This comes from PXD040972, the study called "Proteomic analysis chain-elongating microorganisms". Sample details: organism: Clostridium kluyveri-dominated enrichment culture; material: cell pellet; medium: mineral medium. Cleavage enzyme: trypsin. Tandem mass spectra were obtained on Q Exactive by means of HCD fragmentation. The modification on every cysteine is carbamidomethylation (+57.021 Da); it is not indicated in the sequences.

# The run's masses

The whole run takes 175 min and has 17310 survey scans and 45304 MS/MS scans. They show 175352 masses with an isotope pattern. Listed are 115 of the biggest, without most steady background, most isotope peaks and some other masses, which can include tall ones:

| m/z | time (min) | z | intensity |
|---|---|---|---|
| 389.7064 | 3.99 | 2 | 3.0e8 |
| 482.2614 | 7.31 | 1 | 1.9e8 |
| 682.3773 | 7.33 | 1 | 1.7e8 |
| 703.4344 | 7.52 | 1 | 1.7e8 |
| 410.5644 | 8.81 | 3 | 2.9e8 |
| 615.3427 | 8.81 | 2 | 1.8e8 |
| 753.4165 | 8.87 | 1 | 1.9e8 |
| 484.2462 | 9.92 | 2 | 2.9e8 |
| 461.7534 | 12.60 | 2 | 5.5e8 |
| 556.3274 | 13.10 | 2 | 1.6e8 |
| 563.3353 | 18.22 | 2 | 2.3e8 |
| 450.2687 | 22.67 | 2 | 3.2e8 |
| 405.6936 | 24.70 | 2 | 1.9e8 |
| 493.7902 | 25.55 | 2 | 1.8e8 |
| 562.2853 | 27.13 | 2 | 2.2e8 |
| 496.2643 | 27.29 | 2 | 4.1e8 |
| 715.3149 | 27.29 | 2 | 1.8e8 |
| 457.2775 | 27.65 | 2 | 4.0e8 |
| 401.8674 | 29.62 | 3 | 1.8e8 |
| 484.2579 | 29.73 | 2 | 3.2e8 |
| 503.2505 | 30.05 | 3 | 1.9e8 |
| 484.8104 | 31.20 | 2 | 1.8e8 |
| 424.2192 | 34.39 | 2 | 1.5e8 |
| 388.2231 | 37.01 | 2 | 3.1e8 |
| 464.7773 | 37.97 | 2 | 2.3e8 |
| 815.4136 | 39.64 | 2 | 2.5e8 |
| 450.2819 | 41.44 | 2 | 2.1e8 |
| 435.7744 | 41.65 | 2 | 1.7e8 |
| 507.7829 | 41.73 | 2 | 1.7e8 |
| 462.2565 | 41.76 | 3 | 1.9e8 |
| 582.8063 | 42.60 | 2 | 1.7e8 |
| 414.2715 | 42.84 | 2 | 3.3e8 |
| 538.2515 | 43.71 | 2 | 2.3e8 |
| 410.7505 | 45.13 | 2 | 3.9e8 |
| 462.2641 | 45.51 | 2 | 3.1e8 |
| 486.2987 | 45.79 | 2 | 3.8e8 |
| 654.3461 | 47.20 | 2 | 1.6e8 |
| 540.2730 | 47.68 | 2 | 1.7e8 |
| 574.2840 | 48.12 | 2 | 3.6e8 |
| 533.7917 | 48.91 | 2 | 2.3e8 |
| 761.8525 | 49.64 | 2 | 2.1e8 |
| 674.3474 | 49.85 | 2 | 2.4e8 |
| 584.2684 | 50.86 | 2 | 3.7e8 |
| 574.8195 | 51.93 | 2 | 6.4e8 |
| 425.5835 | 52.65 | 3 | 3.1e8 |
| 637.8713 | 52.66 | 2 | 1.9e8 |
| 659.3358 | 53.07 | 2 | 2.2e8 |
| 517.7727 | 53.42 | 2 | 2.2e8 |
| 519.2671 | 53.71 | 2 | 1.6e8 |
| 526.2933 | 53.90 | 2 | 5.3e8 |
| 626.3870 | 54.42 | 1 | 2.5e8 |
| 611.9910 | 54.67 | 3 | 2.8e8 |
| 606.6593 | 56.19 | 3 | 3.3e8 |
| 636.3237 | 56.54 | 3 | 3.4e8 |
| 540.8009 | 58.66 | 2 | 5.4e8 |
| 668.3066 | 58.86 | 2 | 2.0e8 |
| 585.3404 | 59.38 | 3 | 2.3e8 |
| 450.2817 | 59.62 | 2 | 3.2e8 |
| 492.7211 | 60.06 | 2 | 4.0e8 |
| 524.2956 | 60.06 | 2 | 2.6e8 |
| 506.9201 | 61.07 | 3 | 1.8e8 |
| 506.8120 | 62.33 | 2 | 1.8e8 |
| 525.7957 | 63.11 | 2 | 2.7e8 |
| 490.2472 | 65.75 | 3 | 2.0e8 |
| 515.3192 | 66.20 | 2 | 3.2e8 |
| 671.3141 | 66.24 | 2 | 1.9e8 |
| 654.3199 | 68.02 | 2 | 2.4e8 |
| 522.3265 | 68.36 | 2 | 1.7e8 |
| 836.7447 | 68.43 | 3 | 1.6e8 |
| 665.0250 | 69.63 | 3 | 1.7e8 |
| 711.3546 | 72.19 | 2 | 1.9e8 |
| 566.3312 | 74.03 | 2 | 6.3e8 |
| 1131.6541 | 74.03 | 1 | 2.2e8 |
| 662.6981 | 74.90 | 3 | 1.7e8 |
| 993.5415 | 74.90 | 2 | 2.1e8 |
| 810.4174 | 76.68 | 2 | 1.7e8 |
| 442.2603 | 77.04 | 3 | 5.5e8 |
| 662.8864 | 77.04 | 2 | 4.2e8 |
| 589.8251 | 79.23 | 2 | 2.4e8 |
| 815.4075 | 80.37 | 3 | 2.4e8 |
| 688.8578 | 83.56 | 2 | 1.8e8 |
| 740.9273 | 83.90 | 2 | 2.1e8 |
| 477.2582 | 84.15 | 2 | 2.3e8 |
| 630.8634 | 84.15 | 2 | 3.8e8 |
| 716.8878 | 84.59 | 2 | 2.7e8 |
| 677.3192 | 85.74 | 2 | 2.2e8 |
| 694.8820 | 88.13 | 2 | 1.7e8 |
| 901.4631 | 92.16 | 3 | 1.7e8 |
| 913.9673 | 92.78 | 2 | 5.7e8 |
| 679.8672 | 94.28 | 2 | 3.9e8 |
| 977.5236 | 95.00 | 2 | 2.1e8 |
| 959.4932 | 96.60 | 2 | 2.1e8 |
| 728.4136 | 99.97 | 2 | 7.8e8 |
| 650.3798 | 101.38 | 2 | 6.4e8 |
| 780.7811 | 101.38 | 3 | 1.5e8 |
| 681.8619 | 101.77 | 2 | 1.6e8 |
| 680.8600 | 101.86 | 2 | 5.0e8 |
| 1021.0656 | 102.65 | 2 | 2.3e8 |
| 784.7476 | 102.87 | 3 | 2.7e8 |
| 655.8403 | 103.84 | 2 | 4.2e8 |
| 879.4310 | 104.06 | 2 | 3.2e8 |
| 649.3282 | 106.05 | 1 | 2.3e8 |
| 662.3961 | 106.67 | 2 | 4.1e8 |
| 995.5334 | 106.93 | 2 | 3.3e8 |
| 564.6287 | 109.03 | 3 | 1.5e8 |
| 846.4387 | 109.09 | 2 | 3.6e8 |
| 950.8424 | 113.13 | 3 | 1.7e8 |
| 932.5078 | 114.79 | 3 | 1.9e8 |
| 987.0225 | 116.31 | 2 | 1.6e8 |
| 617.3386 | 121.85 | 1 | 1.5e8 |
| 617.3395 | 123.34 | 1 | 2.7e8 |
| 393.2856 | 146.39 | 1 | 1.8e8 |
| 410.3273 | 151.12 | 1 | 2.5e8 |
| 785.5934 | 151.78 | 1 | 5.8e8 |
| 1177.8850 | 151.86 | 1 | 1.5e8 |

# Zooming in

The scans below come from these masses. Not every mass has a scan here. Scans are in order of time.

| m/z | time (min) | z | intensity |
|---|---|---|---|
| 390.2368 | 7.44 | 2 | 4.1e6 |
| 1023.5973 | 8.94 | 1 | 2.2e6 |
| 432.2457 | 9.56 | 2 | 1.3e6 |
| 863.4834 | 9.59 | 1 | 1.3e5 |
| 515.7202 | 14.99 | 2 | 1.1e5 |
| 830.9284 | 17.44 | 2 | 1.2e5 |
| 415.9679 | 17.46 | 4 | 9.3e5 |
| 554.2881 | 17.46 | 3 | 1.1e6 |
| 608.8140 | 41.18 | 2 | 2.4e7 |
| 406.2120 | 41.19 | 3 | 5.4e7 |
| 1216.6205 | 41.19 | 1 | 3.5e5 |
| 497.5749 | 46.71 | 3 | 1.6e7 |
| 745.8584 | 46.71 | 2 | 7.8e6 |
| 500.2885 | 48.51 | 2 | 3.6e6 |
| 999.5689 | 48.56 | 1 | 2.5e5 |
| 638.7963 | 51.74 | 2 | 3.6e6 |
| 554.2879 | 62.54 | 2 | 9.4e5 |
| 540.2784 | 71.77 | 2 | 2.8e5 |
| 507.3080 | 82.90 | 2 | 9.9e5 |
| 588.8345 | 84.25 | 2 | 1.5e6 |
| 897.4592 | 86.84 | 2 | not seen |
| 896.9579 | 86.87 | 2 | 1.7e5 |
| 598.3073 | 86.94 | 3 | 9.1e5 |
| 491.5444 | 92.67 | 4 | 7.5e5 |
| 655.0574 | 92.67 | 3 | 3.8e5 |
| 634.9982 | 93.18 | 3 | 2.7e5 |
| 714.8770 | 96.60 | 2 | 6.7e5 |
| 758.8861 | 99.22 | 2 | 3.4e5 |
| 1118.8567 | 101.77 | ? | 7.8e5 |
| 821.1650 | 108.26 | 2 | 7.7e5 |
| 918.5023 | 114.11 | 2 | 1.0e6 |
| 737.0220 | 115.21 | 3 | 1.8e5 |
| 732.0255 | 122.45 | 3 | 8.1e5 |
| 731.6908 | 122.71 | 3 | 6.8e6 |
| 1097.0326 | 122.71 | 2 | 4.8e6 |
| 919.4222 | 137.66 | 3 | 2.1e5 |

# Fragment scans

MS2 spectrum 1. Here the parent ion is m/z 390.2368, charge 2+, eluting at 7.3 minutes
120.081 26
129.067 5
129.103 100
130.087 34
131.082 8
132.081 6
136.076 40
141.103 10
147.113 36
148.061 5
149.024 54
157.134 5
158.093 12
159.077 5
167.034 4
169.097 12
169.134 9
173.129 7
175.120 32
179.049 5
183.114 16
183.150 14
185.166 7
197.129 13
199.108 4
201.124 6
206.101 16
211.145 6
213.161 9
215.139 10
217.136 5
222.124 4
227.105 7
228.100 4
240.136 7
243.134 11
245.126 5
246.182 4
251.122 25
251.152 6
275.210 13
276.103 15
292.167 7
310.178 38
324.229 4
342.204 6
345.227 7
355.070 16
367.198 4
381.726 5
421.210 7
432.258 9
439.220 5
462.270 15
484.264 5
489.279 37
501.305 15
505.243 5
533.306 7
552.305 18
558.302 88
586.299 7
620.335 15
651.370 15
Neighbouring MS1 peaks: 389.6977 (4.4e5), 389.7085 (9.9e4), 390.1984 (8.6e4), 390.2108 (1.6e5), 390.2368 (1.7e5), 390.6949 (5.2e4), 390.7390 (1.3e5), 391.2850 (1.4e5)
Peak assignments: none
Candidate: no confident match

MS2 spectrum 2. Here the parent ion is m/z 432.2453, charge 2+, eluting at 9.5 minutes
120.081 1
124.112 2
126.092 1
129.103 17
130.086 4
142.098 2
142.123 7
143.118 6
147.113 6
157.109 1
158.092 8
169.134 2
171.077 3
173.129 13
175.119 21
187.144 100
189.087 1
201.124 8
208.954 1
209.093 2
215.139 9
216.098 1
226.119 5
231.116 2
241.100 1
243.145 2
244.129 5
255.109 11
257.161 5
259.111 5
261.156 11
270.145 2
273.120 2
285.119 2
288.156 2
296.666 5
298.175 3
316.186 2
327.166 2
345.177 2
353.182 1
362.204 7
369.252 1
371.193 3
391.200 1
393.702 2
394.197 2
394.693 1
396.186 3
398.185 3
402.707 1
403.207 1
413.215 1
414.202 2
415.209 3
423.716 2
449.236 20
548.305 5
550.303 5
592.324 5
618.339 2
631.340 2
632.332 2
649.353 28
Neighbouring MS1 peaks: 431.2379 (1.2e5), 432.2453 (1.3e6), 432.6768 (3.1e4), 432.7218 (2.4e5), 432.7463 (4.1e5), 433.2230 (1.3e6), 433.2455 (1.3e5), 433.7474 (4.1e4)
Peak assignments: {"147.113": "y1", "261.156": "y2", "362.204": "y3", "449.236": "y4", "548.305": "y5", "649.353": "y6", "215.139": "b2", "316.186": "b3", "129.103": "y1-H2O", "130.086": "y1-NH3", "243.145": "y2-H2O", "244.129": "y2-NH3", "345.177": "y3-NH3", "631.340": "y6-H2O", "632.332": "y6-NH3", "298.175": "b3-H2O", "187.144": "a2", "171.077": "ST-H2O internal", "173.129": "TV-CO internal", "189.087": "ST internal", "201.124": "TV internal", "216.098": "TN internal", "270.145": "TVS-H2O internal", "288.156": "TVS internal"}
Candidate: TITVSTNK 99%

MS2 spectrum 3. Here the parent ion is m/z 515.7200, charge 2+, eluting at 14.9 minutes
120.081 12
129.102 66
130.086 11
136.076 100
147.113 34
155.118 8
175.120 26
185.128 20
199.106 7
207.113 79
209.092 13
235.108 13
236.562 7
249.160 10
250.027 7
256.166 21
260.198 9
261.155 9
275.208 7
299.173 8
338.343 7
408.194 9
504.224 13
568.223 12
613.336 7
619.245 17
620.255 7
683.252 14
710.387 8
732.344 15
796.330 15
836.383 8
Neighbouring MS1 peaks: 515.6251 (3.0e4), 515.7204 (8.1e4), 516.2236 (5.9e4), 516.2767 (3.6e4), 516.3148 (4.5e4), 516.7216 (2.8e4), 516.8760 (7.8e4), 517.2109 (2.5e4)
Peak assignments: {"147.113": "y1", "261.155": "y2", "408.194": "y3", "568.223": "y4", "683.252": "y5", "796.330": "y6", "235.108": "b2", "129.102": "y1-H2O", "130.086": "y1-NH3", "504.224": "y4-CH4SO", "207.113": "a2", "136.076": "imm(Y)"}
Candidate: AYIDCM[Oxidation]NK 99%

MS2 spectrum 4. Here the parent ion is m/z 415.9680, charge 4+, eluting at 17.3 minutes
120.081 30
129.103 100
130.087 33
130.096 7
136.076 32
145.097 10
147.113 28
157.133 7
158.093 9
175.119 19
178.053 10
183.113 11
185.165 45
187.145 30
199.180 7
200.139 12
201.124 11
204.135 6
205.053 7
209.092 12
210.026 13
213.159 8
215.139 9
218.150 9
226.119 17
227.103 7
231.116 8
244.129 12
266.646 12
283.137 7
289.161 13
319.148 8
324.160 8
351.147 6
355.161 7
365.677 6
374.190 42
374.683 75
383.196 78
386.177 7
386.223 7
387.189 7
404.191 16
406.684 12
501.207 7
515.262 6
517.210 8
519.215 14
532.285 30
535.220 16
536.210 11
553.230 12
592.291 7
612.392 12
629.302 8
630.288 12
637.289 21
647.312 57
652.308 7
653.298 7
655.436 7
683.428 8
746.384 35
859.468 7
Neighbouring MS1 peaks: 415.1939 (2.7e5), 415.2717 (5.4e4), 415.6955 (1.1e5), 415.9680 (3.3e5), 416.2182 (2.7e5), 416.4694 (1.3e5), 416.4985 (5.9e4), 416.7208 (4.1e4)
Peak assignments: {"147.113": "y1", "532.285": "y5", "266.646": "y5^2", "647.312": "y6", "324.160": "y6^2", "746.384": "y7", "859.468": "y8", "129.103": "y1-H2O", "130.087": "y1-NH3", "244.129": "y2-H2O", "515.262": "y5-NH3", "629.302": "y6-H2O", "630.288": "y6-NH3", "201.124": "a2", "386.177": "N[Deamidated]GRG internal"}
Candidate: IDKENTTIVN[Deamidated]GRGDK 90%

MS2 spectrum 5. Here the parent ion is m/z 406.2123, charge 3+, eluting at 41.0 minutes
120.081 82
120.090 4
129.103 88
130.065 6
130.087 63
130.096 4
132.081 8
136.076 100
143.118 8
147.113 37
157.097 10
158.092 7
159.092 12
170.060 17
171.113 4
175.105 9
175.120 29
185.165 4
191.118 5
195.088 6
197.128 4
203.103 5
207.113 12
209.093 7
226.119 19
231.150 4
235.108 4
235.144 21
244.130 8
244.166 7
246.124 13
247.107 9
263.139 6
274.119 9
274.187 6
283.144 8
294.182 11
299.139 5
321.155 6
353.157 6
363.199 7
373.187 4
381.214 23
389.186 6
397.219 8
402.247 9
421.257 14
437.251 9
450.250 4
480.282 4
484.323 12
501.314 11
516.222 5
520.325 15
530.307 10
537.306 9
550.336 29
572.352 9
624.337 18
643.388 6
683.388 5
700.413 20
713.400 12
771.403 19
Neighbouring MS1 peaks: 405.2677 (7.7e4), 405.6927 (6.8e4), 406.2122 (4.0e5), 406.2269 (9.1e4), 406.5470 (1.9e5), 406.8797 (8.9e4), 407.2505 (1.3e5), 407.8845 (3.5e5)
Peak assignments: {"147.113": "y1", "294.182": "y2", "381.214": "y3", "480.282": "y4", "537.306": "y5", "624.337": "y6", "771.403": "y7", "450.250": "y8^2", "203.103": "b2", "129.103": "y1-H2O", "130.087": "y1-NH3", "363.199": "y3-H2O", "226.119": "SGV-H2O internal", "244.130": "SGV internal", "120.081": "imm(F)"}
Candidate: TTDKFSGVSFK 99%

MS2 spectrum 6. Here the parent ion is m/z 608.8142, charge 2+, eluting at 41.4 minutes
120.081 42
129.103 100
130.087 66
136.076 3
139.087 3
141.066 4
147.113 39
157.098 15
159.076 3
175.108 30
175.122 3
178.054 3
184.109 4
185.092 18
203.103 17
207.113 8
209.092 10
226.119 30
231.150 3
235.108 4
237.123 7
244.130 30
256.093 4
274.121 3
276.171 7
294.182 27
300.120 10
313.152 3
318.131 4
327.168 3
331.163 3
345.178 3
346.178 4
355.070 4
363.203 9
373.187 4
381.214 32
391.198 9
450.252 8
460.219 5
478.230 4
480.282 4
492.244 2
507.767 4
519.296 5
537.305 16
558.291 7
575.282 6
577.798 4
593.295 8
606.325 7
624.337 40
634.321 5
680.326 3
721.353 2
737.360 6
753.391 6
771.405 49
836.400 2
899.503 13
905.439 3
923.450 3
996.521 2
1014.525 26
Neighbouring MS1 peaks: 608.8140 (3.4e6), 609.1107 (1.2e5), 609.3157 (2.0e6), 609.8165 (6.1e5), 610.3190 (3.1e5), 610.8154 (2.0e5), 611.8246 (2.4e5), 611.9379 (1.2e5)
Same neutral mass as scan 5, at another charge and at about the same time. Shared peaks include that scan's y1, y2, y3, y4, y5, y6, y7 and y8^2.
Peak assignments: {"147.113": "y1", "294.182": "y2", "381.214": "y3", "480.282": "y4", "537.305": "y5", "624.337": "y6", "771.405": "y7", "899.503": "y8", "450.252": "y8^2", "1014.525": "y9", "507.767": "y9^2", "558.291": "y10^2", "203.103": "b2", "318.131": "b3", "593.295": "b5", "680.326": "b6", "923.450": "b9", "129.103": "y1-H2O", "130.087": "y1-NH3", "276.171": "y2-H2O", "363.203": "y3-H2O", "519.296": "y5-H2O", "606.325": "y6-H2O", "753.391": "y7-H2O", "996.521": "y9-H2O", "185.092": "b2-H2O", "300.120": "b3-H2O", "575.282": "b5-H2O", "905.439": "b9-H2O", "175.108": "a2", "157.098": "GV internal", "207.113": "FS-CO internal", "235.108": "FS internal", "244.130": "DK internal", "327.168": "TDK-H2O internal", "331.163": "SGVS internal", "345.178": "TDK internal", "391.198": "DKF internal", "478.230": "DKFS internal", "492.244": "TDKF internal", "120.081": "imm(F)"}
Candidate: TTDKFSGVSFK 99%

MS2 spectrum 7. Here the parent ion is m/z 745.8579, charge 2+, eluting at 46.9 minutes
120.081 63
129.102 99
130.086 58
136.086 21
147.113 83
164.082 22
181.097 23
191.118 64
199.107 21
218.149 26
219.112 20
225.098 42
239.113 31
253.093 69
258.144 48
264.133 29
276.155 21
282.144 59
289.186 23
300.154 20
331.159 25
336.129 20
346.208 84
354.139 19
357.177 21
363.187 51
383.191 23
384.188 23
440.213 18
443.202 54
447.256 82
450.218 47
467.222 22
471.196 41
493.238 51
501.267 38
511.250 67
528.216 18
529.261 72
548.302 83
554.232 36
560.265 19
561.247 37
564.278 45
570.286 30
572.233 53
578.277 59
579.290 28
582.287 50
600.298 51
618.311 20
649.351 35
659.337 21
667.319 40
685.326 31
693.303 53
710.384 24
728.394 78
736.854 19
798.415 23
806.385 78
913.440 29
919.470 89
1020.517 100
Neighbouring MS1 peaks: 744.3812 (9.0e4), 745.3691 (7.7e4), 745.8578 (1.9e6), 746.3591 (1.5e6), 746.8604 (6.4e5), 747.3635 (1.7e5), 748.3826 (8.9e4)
Peak assignments: {"147.113": "y1", "276.155": "y2", "363.187": "y3", "450.218": "y4", "578.277": "y5", "693.303": "y6", "806.385": "y7", "919.470": "y8", "1020.517": "y9", "579.290": "y10^2", "219.112": "b2", "471.196": "b4", "685.326": "b6", "798.415": "b7", "913.440": "b8", "129.102": "y1-H2O", "130.086": "y1-NH3", "258.144": "y2-H2O", "560.265": "y5-H2O", "561.247": "y5-NH3", "570.286": "y10-H2O^2", "554.232": "b5-H2O", "667.319": "b6-H2O", "191.118": "a2", "443.202": "a4", "736.854": "prec-H2O^2", "225.098": "DH-CO internal", "239.113": "HT internal", "253.093": "DH internal", "336.129": "DHT-H2O internal", "354.139": "DHT internal", "357.177": "LDQ internal", "467.222": "DHTI internal", "120.081": "imm(F)"}
Candidate: AFDHTILDQSSEK 99%

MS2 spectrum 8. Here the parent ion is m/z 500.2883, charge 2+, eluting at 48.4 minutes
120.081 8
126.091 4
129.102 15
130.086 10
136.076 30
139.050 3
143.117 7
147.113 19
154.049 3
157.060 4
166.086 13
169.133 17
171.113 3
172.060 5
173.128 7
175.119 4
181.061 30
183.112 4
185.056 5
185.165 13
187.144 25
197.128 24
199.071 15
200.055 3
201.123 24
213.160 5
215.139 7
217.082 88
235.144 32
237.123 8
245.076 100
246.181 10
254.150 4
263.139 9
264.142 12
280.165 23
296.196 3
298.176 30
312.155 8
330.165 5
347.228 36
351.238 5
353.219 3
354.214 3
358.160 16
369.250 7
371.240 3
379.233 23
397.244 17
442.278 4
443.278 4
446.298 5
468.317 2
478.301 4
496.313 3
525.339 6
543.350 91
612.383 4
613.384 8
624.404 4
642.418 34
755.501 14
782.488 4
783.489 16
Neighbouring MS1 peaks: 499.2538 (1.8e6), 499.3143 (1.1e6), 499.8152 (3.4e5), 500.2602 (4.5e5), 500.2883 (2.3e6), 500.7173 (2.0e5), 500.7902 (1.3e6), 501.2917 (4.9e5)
Peak assignments: {"147.113": "y1", "246.181": "y2", "347.228": "y3", "446.298": "y4", "543.350": "y5", "642.418": "y6", "755.501": "y7", "245.076": "b2", "358.160": "b3", "129.102": "y1-H2O", "130.086": "y1-NH3", "215.139": "y4-NH3^2", "525.339": "y5-H2O", "624.404": "y6-H2O", "369.250": "y7-H2O^2", "217.082": "a2", "330.165": "a3", "169.133": "VP-CO internal", "173.128": "VT-CO internal", "183.112": "VT-H2O internal", "185.165": "IV-CO internal", "197.128": "VP internal", "201.123": "VT internal", "213.160": "IV internal", "280.165": "PVT-H2O internal", "296.196": "VPV internal", "298.176": "PVT internal", "397.244": "VPVT internal"}
Candidate: DEIVPVTVK 99%

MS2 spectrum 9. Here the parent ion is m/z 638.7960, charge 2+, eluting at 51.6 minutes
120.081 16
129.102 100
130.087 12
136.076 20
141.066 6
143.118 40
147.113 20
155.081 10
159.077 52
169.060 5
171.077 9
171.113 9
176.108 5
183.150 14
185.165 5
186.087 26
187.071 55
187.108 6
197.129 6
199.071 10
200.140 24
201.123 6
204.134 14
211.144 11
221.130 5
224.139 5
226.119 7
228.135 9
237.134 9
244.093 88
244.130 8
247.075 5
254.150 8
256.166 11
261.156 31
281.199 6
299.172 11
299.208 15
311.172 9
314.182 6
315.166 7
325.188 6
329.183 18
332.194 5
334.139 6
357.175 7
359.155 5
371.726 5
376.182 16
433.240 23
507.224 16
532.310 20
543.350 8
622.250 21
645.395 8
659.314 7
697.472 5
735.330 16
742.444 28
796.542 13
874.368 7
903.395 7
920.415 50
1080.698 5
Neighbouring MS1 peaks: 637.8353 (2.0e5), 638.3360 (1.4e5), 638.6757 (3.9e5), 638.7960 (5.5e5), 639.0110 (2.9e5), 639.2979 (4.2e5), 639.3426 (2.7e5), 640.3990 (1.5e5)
Peak assignments: {"147.113": "y1", "261.156": "y2", "376.182": "y3", "507.224": "y4", "622.250": "y5", "735.330": "y6", "920.415": "y8", "187.071": "b2", "244.093": "b3", "357.175": "b4", "129.102": "y1-H2O", "130.087": "y1-NH3", "244.130": "y2-NH3", "359.155": "y3-NH3", "903.395": "y8-NH3", "169.060": "b2-H2O", "159.077": "a2", "329.183": "a4", "143.118": "GI-CO internal", "171.113": "GI internal", "186.087": "GQ internal", "228.135": "GIG internal", "247.075": "DM internal", "299.172": "IGQ internal"}
Candidate: DAGIGQIDMDNK 99%

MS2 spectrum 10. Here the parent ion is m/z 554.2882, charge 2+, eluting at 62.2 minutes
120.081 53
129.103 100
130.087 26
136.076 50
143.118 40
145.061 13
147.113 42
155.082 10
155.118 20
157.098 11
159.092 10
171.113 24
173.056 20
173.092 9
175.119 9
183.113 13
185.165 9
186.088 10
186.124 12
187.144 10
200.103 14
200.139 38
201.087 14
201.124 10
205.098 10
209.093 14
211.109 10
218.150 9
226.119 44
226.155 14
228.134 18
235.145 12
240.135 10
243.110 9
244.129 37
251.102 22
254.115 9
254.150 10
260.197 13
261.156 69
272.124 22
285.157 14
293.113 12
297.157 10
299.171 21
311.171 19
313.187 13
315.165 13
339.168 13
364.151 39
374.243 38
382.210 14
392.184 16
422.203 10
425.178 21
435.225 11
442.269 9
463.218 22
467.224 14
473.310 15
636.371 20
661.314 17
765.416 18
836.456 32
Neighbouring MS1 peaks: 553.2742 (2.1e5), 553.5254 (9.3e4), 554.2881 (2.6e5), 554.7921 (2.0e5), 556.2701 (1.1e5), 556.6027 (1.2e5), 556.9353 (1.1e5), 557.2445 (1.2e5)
Peak assignments: {"147.113": "y1", "261.156": "y2", "374.243": "y3", "473.310": "y4", "636.371": "y5", "765.416": "y6", "836.456": "y7", "173.056": "b2", "272.124": "b3", "129.103": "y1-H2O", "130.087": "y1-NH3", "254.115": "b3-H2O", "145.061": "a2", "244.129": "a3", "228.134": "GVA internal", "364.151": "AEY internal", "392.184": "EYV internal", "463.218": "VAEY internal", "136.076": "imm(Y)"}
Candidate: N[Deamidated]GVAEYVINK 98%

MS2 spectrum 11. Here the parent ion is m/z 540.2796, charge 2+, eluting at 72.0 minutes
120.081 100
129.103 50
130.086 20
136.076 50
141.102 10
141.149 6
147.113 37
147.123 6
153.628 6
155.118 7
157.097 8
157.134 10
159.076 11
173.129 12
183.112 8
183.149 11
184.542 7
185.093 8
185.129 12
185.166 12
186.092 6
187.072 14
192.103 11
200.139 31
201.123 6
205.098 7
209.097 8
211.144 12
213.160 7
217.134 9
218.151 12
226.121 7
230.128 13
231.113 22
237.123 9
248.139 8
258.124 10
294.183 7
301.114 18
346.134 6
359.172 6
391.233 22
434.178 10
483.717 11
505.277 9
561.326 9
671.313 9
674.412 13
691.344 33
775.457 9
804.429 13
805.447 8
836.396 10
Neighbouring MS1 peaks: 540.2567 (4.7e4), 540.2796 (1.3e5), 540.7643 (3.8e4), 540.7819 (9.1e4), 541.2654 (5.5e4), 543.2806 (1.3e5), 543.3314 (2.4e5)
Peak assignments: {"147.113": "y1", "294.183": "y2", "391.233": "y3", "505.277": "y4", "691.344": "y6", "804.429": "y7", "129.103": "y1-H2O", "130.086": "y1-NH3", "258.124": "b2-H2O", "671.313": "b6-H2O", "248.139": "a2", "301.114": "GEN internal", "359.172": "NPF internal", "120.081": "imm(F)"}
Candidate: QFIGENPFK 95%

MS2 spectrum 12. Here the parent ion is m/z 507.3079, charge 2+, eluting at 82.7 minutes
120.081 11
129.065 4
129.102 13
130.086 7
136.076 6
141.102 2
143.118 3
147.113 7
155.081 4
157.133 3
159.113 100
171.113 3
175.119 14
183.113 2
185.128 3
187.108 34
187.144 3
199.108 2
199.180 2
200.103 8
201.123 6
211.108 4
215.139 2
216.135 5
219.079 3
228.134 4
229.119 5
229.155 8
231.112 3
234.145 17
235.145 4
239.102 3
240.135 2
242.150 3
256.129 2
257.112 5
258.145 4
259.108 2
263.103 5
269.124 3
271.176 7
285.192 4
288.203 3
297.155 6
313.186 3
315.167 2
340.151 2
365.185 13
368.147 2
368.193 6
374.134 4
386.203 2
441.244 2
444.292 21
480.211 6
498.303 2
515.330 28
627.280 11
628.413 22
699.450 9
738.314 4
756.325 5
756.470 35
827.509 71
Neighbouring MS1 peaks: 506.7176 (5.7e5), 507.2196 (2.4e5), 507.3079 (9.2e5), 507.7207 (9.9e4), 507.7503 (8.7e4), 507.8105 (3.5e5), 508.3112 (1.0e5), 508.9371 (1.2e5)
Peak assignments: {"175.119": "y1", "288.203": "y2", "444.292": "y4", "515.330": "y5", "628.413": "y6", "699.450": "y7", "756.470": "y8", "827.509": "y9", "187.108": "b2", "258.145": "b3", "315.167": "b4", "386.203": "b5", "271.176": "y2-NH3", "240.135": "b3-H2O", "297.155": "b4-H2O", "368.193": "b5-H2O", "159.113": "a2", "498.303": "prec-H2O^2", "129.065": "AG internal", "143.118": "VA-CO internal", "157.133": "AL-CO internal", "171.113": "VA internal", "185.128": "AL internal", "200.103": "AGA internal", "228.134": "VAG internal", "242.150": "GAL internal", "313.186": "AGAL internal"}
Candidate: SVAGALAGVLR 99%

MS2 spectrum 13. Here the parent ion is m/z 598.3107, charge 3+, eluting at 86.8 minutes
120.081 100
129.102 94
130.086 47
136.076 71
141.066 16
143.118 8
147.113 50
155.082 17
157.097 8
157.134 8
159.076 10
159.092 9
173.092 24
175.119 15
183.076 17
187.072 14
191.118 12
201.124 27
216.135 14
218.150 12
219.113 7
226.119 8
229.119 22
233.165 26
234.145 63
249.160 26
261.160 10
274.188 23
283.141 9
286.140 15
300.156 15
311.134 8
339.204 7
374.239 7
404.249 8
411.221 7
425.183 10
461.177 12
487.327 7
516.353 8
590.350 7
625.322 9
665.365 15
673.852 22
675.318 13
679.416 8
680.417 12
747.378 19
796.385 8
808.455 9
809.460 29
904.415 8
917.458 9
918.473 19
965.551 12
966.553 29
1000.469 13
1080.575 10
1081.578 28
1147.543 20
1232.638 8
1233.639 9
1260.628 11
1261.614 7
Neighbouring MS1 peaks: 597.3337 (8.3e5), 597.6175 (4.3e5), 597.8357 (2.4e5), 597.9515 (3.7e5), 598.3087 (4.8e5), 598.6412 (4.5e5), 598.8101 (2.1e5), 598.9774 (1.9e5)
Peak assignments: {"147.113": "y1", "234.145": "y2", "404.249": "y4", "590.350": "y6", "673.852": "y13^2", "747.378": "y14^2", "187.072": "b2", "300.156": "b3", "129.102": "y1-H2O", "130.086": "y1-NH3", "216.135": "y2-H2O", "159.076": "a2", "120.081": "imm(F)"}
Candidate: ADIFAEGDRIDVSGISK 90%

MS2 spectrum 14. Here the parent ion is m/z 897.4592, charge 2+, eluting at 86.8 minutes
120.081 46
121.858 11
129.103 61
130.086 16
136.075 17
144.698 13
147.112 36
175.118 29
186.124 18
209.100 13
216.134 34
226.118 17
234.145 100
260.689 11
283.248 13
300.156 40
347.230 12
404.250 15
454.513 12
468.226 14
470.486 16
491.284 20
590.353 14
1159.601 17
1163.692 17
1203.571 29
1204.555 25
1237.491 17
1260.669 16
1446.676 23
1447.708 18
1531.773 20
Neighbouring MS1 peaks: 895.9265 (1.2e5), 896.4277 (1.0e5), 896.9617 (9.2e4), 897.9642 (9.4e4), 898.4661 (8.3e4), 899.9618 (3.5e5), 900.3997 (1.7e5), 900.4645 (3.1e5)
Peak assignments: {"147.112": "y1", "234.145": "y2", "347.230": "y3", "404.250": "y4", "491.284": "y5", "590.353": "y6", "300.156": "b3", "1203.571": "b11", "1446.676": "b14", "129.103": "y1-H2O", "130.086": "y1-NH3", "216.134": "y2-H2O", "120.081": "imm(F)"}
Candidate: ADIFAEGDRIDVSGISK picked at isotope +1 90%

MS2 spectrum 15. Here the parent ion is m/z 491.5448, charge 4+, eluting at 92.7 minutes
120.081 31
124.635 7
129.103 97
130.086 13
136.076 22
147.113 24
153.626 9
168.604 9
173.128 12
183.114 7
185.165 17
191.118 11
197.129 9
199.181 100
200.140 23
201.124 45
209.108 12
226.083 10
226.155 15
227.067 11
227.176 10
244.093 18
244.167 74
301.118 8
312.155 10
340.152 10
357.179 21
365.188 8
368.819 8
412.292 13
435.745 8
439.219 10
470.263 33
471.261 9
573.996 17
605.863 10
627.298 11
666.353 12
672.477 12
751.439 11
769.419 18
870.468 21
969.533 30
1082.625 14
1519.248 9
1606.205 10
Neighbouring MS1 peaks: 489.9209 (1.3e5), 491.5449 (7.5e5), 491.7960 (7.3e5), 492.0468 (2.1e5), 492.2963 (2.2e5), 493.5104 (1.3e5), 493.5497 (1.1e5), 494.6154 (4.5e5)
Peak assignments: {"147.113": "y1", "244.167": "y2", "769.419": "y7", "870.468": "y8", "435.745": "y8^2", "969.533": "y9", "1082.625": "y10", "605.863": "y11^2", "227.176": "b2", "470.263": "b4", "573.996": "b16^3", "129.103": "y1-H2O", "130.086": "y1-NH3", "226.155": "y2-H2O", "199.181": "a2", "173.128": "VT-CO internal", "183.114": "VT-H2O internal", "200.140": "AK internal", "201.124": "VT internal", "244.093": "QD internal", "357.179": "IQD internal", "412.292": "IVAK internal"}
Candidate: LIQDIVAKIVTGNKPEPK 99%

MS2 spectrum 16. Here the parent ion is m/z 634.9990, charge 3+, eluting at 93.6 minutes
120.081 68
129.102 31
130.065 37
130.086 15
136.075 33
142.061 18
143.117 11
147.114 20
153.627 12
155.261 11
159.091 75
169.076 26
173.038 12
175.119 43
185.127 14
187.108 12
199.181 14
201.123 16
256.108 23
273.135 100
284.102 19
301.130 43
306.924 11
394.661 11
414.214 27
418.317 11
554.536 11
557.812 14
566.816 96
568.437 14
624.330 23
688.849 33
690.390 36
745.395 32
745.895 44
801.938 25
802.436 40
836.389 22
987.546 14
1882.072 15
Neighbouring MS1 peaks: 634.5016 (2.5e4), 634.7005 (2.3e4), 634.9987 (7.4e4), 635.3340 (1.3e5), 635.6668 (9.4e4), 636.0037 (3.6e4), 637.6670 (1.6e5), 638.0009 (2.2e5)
Peak assignments: {"175.119": "y1", "690.390": "y6", "566.816": "y10^2", "624.330": "y11^2", "688.849": "y12^2", "745.395": "y13^2", "801.938": "y14^2", "301.130": "b2", "414.214": "b3", "987.546": "y9-NH3", "557.812": "y10-H2O^2", "284.102": "b2-NH3", "273.135": "a2", "185.127": "IA internal", "120.081": "imm(F)", "159.091": "imm(W)", "745.895": "y13^2 M+1", "802.436": "y14^2 M+1"}
Candidate: NWILEN[Deamidated]QTGRPSFIAR 90%

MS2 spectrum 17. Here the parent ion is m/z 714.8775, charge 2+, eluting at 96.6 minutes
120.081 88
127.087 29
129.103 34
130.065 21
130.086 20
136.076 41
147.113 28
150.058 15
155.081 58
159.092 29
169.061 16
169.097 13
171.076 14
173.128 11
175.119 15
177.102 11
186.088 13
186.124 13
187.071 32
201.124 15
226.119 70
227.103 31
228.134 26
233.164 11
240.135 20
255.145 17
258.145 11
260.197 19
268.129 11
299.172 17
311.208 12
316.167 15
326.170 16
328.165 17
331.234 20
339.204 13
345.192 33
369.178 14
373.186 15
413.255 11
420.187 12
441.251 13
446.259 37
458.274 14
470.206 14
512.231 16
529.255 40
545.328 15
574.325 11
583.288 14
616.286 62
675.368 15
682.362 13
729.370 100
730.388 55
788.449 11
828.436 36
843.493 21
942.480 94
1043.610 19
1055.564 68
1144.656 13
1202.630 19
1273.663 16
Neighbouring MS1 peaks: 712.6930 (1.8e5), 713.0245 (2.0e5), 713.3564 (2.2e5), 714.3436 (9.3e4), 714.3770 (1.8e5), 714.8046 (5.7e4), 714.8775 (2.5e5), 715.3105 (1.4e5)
Peak assignments: {"175.119": "y1", "529.255": "y4", "616.286": "y5", "729.370": "y6", "828.436": "y7", "942.480": "y8", "1055.564": "y9", "1202.630": "y10", "1273.663": "y11", "155.081": "b2", "226.119": "b3", "373.186": "b4", "255.145": "y2-NH3", "512.231": "y4-NH3", "583.288": "b6-NH3", "682.362": "b7-NH3", "127.087": "a2", "345.192": "a4", "169.097": "PA internal", "173.128": "LS-CO internal", "201.124": "LS internal", "228.134": "LN internal", "316.167": "PAF internal", "120.081": "imm(F)"}
Candidate: GPAFLNVLSPCPR picked at isotope +1 99%

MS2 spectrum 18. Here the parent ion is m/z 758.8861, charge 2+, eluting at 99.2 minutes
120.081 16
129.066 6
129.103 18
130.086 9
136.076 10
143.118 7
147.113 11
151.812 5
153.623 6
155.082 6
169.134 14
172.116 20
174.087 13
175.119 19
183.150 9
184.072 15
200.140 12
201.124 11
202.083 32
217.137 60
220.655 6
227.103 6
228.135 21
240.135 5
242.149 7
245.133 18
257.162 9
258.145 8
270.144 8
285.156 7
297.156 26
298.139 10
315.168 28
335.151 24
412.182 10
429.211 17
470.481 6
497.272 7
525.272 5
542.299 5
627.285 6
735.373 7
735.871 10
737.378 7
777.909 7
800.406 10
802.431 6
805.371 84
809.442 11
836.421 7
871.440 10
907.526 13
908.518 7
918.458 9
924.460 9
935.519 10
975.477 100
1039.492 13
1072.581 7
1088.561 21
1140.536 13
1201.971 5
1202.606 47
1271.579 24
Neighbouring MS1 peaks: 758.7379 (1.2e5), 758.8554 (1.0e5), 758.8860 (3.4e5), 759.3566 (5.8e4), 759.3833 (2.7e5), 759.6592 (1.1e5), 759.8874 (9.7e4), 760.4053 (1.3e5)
Peak assignments: {"175.119": "y1", "335.151": "y2", "805.371": "y6", "918.458": "y7", "975.477": "y8", "1088.561": "y9", "1202.606": "y10", "202.083": "b2", "315.168": "b3", "429.211": "b4", "542.299": "b5", "184.072": "b2-H2O", "297.156": "b3-H2O", "298.139": "b3-NH3", "412.182": "b4-NH3", "525.272": "b5-NH3", "174.087": "a2", "200.140": "IN-CO internal", "201.124": "SI internal", "217.137": "IM-CO internal", "228.135": "IN internal", "245.133": "IM internal", "285.156": "NIG internal"}
Candidate: NSINIGLPIMECR 99%

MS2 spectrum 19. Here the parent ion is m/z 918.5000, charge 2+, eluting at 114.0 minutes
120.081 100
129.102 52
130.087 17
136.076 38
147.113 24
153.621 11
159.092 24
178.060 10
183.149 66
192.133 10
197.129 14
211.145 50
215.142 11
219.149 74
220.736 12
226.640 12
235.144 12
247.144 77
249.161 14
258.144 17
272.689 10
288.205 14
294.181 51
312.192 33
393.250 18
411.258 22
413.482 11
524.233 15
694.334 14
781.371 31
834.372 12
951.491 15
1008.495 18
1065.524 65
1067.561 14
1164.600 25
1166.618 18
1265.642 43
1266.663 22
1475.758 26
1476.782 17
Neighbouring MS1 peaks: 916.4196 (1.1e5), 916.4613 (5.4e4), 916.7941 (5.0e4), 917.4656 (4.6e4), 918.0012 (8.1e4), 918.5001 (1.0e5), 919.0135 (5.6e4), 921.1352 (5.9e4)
Peak assignments: {"147.113": "y1", "294.181": "y2", "524.233": "y4", "694.334": "y6", "781.371": "y7", "951.491": "y9", "1008.495": "y10", "1065.524": "y11", "1164.600": "y12", "1265.642": "y13", "1475.758": "y15", "247.144": "b2", "129.102": "y1-H2O", "130.087": "y1-NH3", "219.149": "a2", "183.149": "IP-CO internal", "211.145": "IP internal", "258.144": "TVG internal", "312.192": "PLT internal", "411.258": "PLTV internal", "120.081": "imm(F)"}
Candidate: VFIPLTVGGGISGIDDFK picked at isotope +1 99%

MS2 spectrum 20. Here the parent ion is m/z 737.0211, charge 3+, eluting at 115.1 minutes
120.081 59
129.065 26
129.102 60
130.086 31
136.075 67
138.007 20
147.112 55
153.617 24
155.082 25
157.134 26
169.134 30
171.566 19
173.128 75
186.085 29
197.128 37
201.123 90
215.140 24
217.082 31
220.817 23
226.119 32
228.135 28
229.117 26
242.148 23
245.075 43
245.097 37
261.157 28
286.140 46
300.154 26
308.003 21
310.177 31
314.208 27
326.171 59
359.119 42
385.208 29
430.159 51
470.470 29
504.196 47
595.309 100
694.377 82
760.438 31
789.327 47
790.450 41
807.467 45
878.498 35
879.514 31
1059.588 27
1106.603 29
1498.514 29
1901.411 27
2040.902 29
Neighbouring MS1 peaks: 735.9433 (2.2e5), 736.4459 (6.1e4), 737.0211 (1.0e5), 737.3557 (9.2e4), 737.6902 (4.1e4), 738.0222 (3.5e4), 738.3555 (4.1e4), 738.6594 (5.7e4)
Peak assignments: {"147.112": "y1", "310.177": "y2", "595.309": "y5", "694.377": "y6", "807.467": "y7", "878.498": "y8", "1106.603": "y10", "245.075": "b2", "359.119": "b3", "430.159": "b4", "129.102": "y1-H2O", "130.086": "y1-NH3", "217.082": "a2", "286.140": "VAD internal", "300.154": "ADL internal", "385.208": "IVGD internal", "504.196": "PMM[Oxidation]Q internal", "136.075": "imm(Y)"}
Candidate: DENAPMM[Oxidation]QVADLAIVGDLYK 50% or DENAPM[Oxidation]MQVADLAIVGDLYK 45%
The site of the modification is ambiguous.

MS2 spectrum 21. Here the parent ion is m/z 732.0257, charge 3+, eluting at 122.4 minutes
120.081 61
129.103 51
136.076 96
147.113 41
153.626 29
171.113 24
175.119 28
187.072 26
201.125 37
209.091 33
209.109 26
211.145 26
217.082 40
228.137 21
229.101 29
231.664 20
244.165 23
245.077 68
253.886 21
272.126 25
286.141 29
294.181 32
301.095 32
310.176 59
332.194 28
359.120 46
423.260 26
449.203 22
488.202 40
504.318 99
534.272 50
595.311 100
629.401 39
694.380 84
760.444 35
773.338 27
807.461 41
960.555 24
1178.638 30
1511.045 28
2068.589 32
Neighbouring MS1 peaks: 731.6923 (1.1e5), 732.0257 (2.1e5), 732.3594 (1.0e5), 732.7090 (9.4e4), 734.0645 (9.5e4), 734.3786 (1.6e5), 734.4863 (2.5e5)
Peak assignments: {"147.113": "y1", "310.176": "y2", "423.260": "y3", "595.311": "y5", "694.380": "y6", "807.461": "y7", "245.077": "b2", "359.120": "b3", "129.103": "y1-H2O", "217.082": "a2", "272.126": "VGD internal", "286.141": "VAD internal", "449.203": "GDLY internal", "488.202": "PMMQ internal", "136.076": "imm(Y)"}
Candidate: DENAPMMQVADLAIVGDLYK picked at isotope +1 90%

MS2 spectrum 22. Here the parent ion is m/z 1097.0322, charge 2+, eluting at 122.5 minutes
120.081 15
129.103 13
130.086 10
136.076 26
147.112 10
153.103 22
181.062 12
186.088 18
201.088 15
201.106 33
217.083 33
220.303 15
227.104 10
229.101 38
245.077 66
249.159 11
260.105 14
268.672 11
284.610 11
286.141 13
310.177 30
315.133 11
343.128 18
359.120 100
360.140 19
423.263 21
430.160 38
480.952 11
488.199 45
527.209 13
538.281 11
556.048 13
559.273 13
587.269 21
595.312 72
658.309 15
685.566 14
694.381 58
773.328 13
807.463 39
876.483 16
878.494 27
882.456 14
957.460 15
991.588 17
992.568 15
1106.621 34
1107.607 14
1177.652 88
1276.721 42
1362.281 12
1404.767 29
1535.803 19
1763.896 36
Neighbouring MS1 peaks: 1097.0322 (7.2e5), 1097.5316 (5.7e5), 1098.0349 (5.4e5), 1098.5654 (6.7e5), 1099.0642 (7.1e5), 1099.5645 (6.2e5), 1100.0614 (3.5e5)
Peak assignments: {"147.112": "y1", "310.177": "y2", "423.263": "y3", "538.281": "y4", "595.312": "y5", "694.381": "y6", "807.463": "y7", "878.494": "y8", "991.588": "y9", "1106.621": "y10", "1177.652": "y11", "1276.721": "y12", "1404.767": "y13", "1535.803": "y14", "1763.896": "y16", "882.456": "y16^2", "245.077": "b2", "359.120": "b3", "430.160": "b4", "527.209": "b5", "129.103": "y1-H2O", "130.086": "y1-NH3", "217.083": "a2", "186.088": "NA internal", "201.106": "PM-CO internal", "229.101": "PM internal", "260.105": "MQ internal", "286.141": "VAD internal", "315.133": "ENA internal", "360.140": "PMM internal", "488.199": "PMMQ internal", "587.269": "PMMQV internal", "658.309": "PMMQVA internal", "136.076": "imm(Y)"}
Candidate: DENAPMMQVADLAIVGDLYK 99%

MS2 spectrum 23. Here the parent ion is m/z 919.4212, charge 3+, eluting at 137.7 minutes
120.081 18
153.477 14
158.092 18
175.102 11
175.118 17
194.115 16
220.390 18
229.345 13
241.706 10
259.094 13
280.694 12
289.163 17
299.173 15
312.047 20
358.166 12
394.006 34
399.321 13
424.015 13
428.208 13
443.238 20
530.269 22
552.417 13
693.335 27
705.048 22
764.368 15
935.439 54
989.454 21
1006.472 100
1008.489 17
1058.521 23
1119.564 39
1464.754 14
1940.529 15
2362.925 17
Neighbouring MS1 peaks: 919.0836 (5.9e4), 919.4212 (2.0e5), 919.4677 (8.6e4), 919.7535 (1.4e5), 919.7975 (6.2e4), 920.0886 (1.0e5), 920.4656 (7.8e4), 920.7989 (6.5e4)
Peak assignments: {"175.118": "y1", "289.163": "y2", "693.335": "y6", "764.368": "y7", "935.439": "y9", "1006.472": "y10", "1119.564": "y11", "158.092": "y1-NH3", "989.454": "y10-NH3", "259.094": "EE internal"}
Candidate: GSEEMLNIMGELSNMIAGNASSVMNR picked at isotope +1 80% or GSEEMLN[Deamidated]IMGELSNMIAGNASSVMNR 5% or something else 15%
Either deamidation, or the instrument picked a heavier isotope.

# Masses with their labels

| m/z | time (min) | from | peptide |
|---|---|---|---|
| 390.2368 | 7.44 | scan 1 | not assigned |
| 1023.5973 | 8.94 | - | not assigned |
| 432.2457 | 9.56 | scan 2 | TITVSTNK |
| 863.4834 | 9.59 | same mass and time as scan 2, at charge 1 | TITVSTNK |
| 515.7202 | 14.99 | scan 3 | AYIDCM[Oxidation]NK |
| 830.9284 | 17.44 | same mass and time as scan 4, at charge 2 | IDKENTTIVN[Deamidated]GRGDK |
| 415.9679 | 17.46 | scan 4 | IDKENTTIVN[Deamidated]GRGDK |
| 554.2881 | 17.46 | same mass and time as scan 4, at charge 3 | IDKENTTIVN[Deamidated]GRGDK |
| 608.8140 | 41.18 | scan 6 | TTDKFSGVSFK |
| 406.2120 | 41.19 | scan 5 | TTDKFSGVSFK |
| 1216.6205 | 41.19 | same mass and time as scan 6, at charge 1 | TTDKFSGVSFK |
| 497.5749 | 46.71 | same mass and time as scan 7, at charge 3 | AFDHTILDQSSEK |
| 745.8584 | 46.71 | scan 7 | AFDHTILDQSSEK |
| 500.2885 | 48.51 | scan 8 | DEIVPVTVK |
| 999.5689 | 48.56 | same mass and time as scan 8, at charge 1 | DEIVPVTVK |
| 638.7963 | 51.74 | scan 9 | DAGIGQIDMDNK |
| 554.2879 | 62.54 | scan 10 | N[Deamidated]GVAEYVINK |
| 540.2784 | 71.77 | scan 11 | QFIGENPFK |
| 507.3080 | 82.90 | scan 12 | SVAGALAGVLR |
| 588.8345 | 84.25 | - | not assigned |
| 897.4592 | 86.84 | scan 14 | ADIFAEGDRIDVSGISK picked at isotope +1 |
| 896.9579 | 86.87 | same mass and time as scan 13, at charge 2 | ADIFAEGDRIDVSGISK |
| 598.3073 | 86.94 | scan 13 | ADIFAEGDRIDVSGISK |
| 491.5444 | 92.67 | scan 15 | LIQDIVAKIVTGNKPEPK |
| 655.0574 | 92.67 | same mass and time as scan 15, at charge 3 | LIQDIVAKIVTGNKPEPK |
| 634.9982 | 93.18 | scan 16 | NWILEN[Deamidated]QTGRPSFIAR |
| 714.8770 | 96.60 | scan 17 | GPAFLNVLSPCPR picked at isotope +1 |
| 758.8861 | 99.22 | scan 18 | NSINIGLPIMECR |
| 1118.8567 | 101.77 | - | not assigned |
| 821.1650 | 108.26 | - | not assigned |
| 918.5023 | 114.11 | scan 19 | VFIPLTVGGGISGIDDFK picked at isotope +1 |
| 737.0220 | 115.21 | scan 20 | DENAPMM[Oxidation]QVADLAIVGDLYK (site uncertain) |
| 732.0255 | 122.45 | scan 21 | DENAPMMQVADLAIVGDLYK picked at isotope +1 |
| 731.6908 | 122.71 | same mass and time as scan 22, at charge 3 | DENAPMMQVADLAIVGDLYK |
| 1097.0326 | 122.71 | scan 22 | DENAPMMQVADLAIVGDLYK |
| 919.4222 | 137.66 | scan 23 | GSEEMLNIMGELSNMIAGNASSVMNR picked at isotope +1 (uncertain) |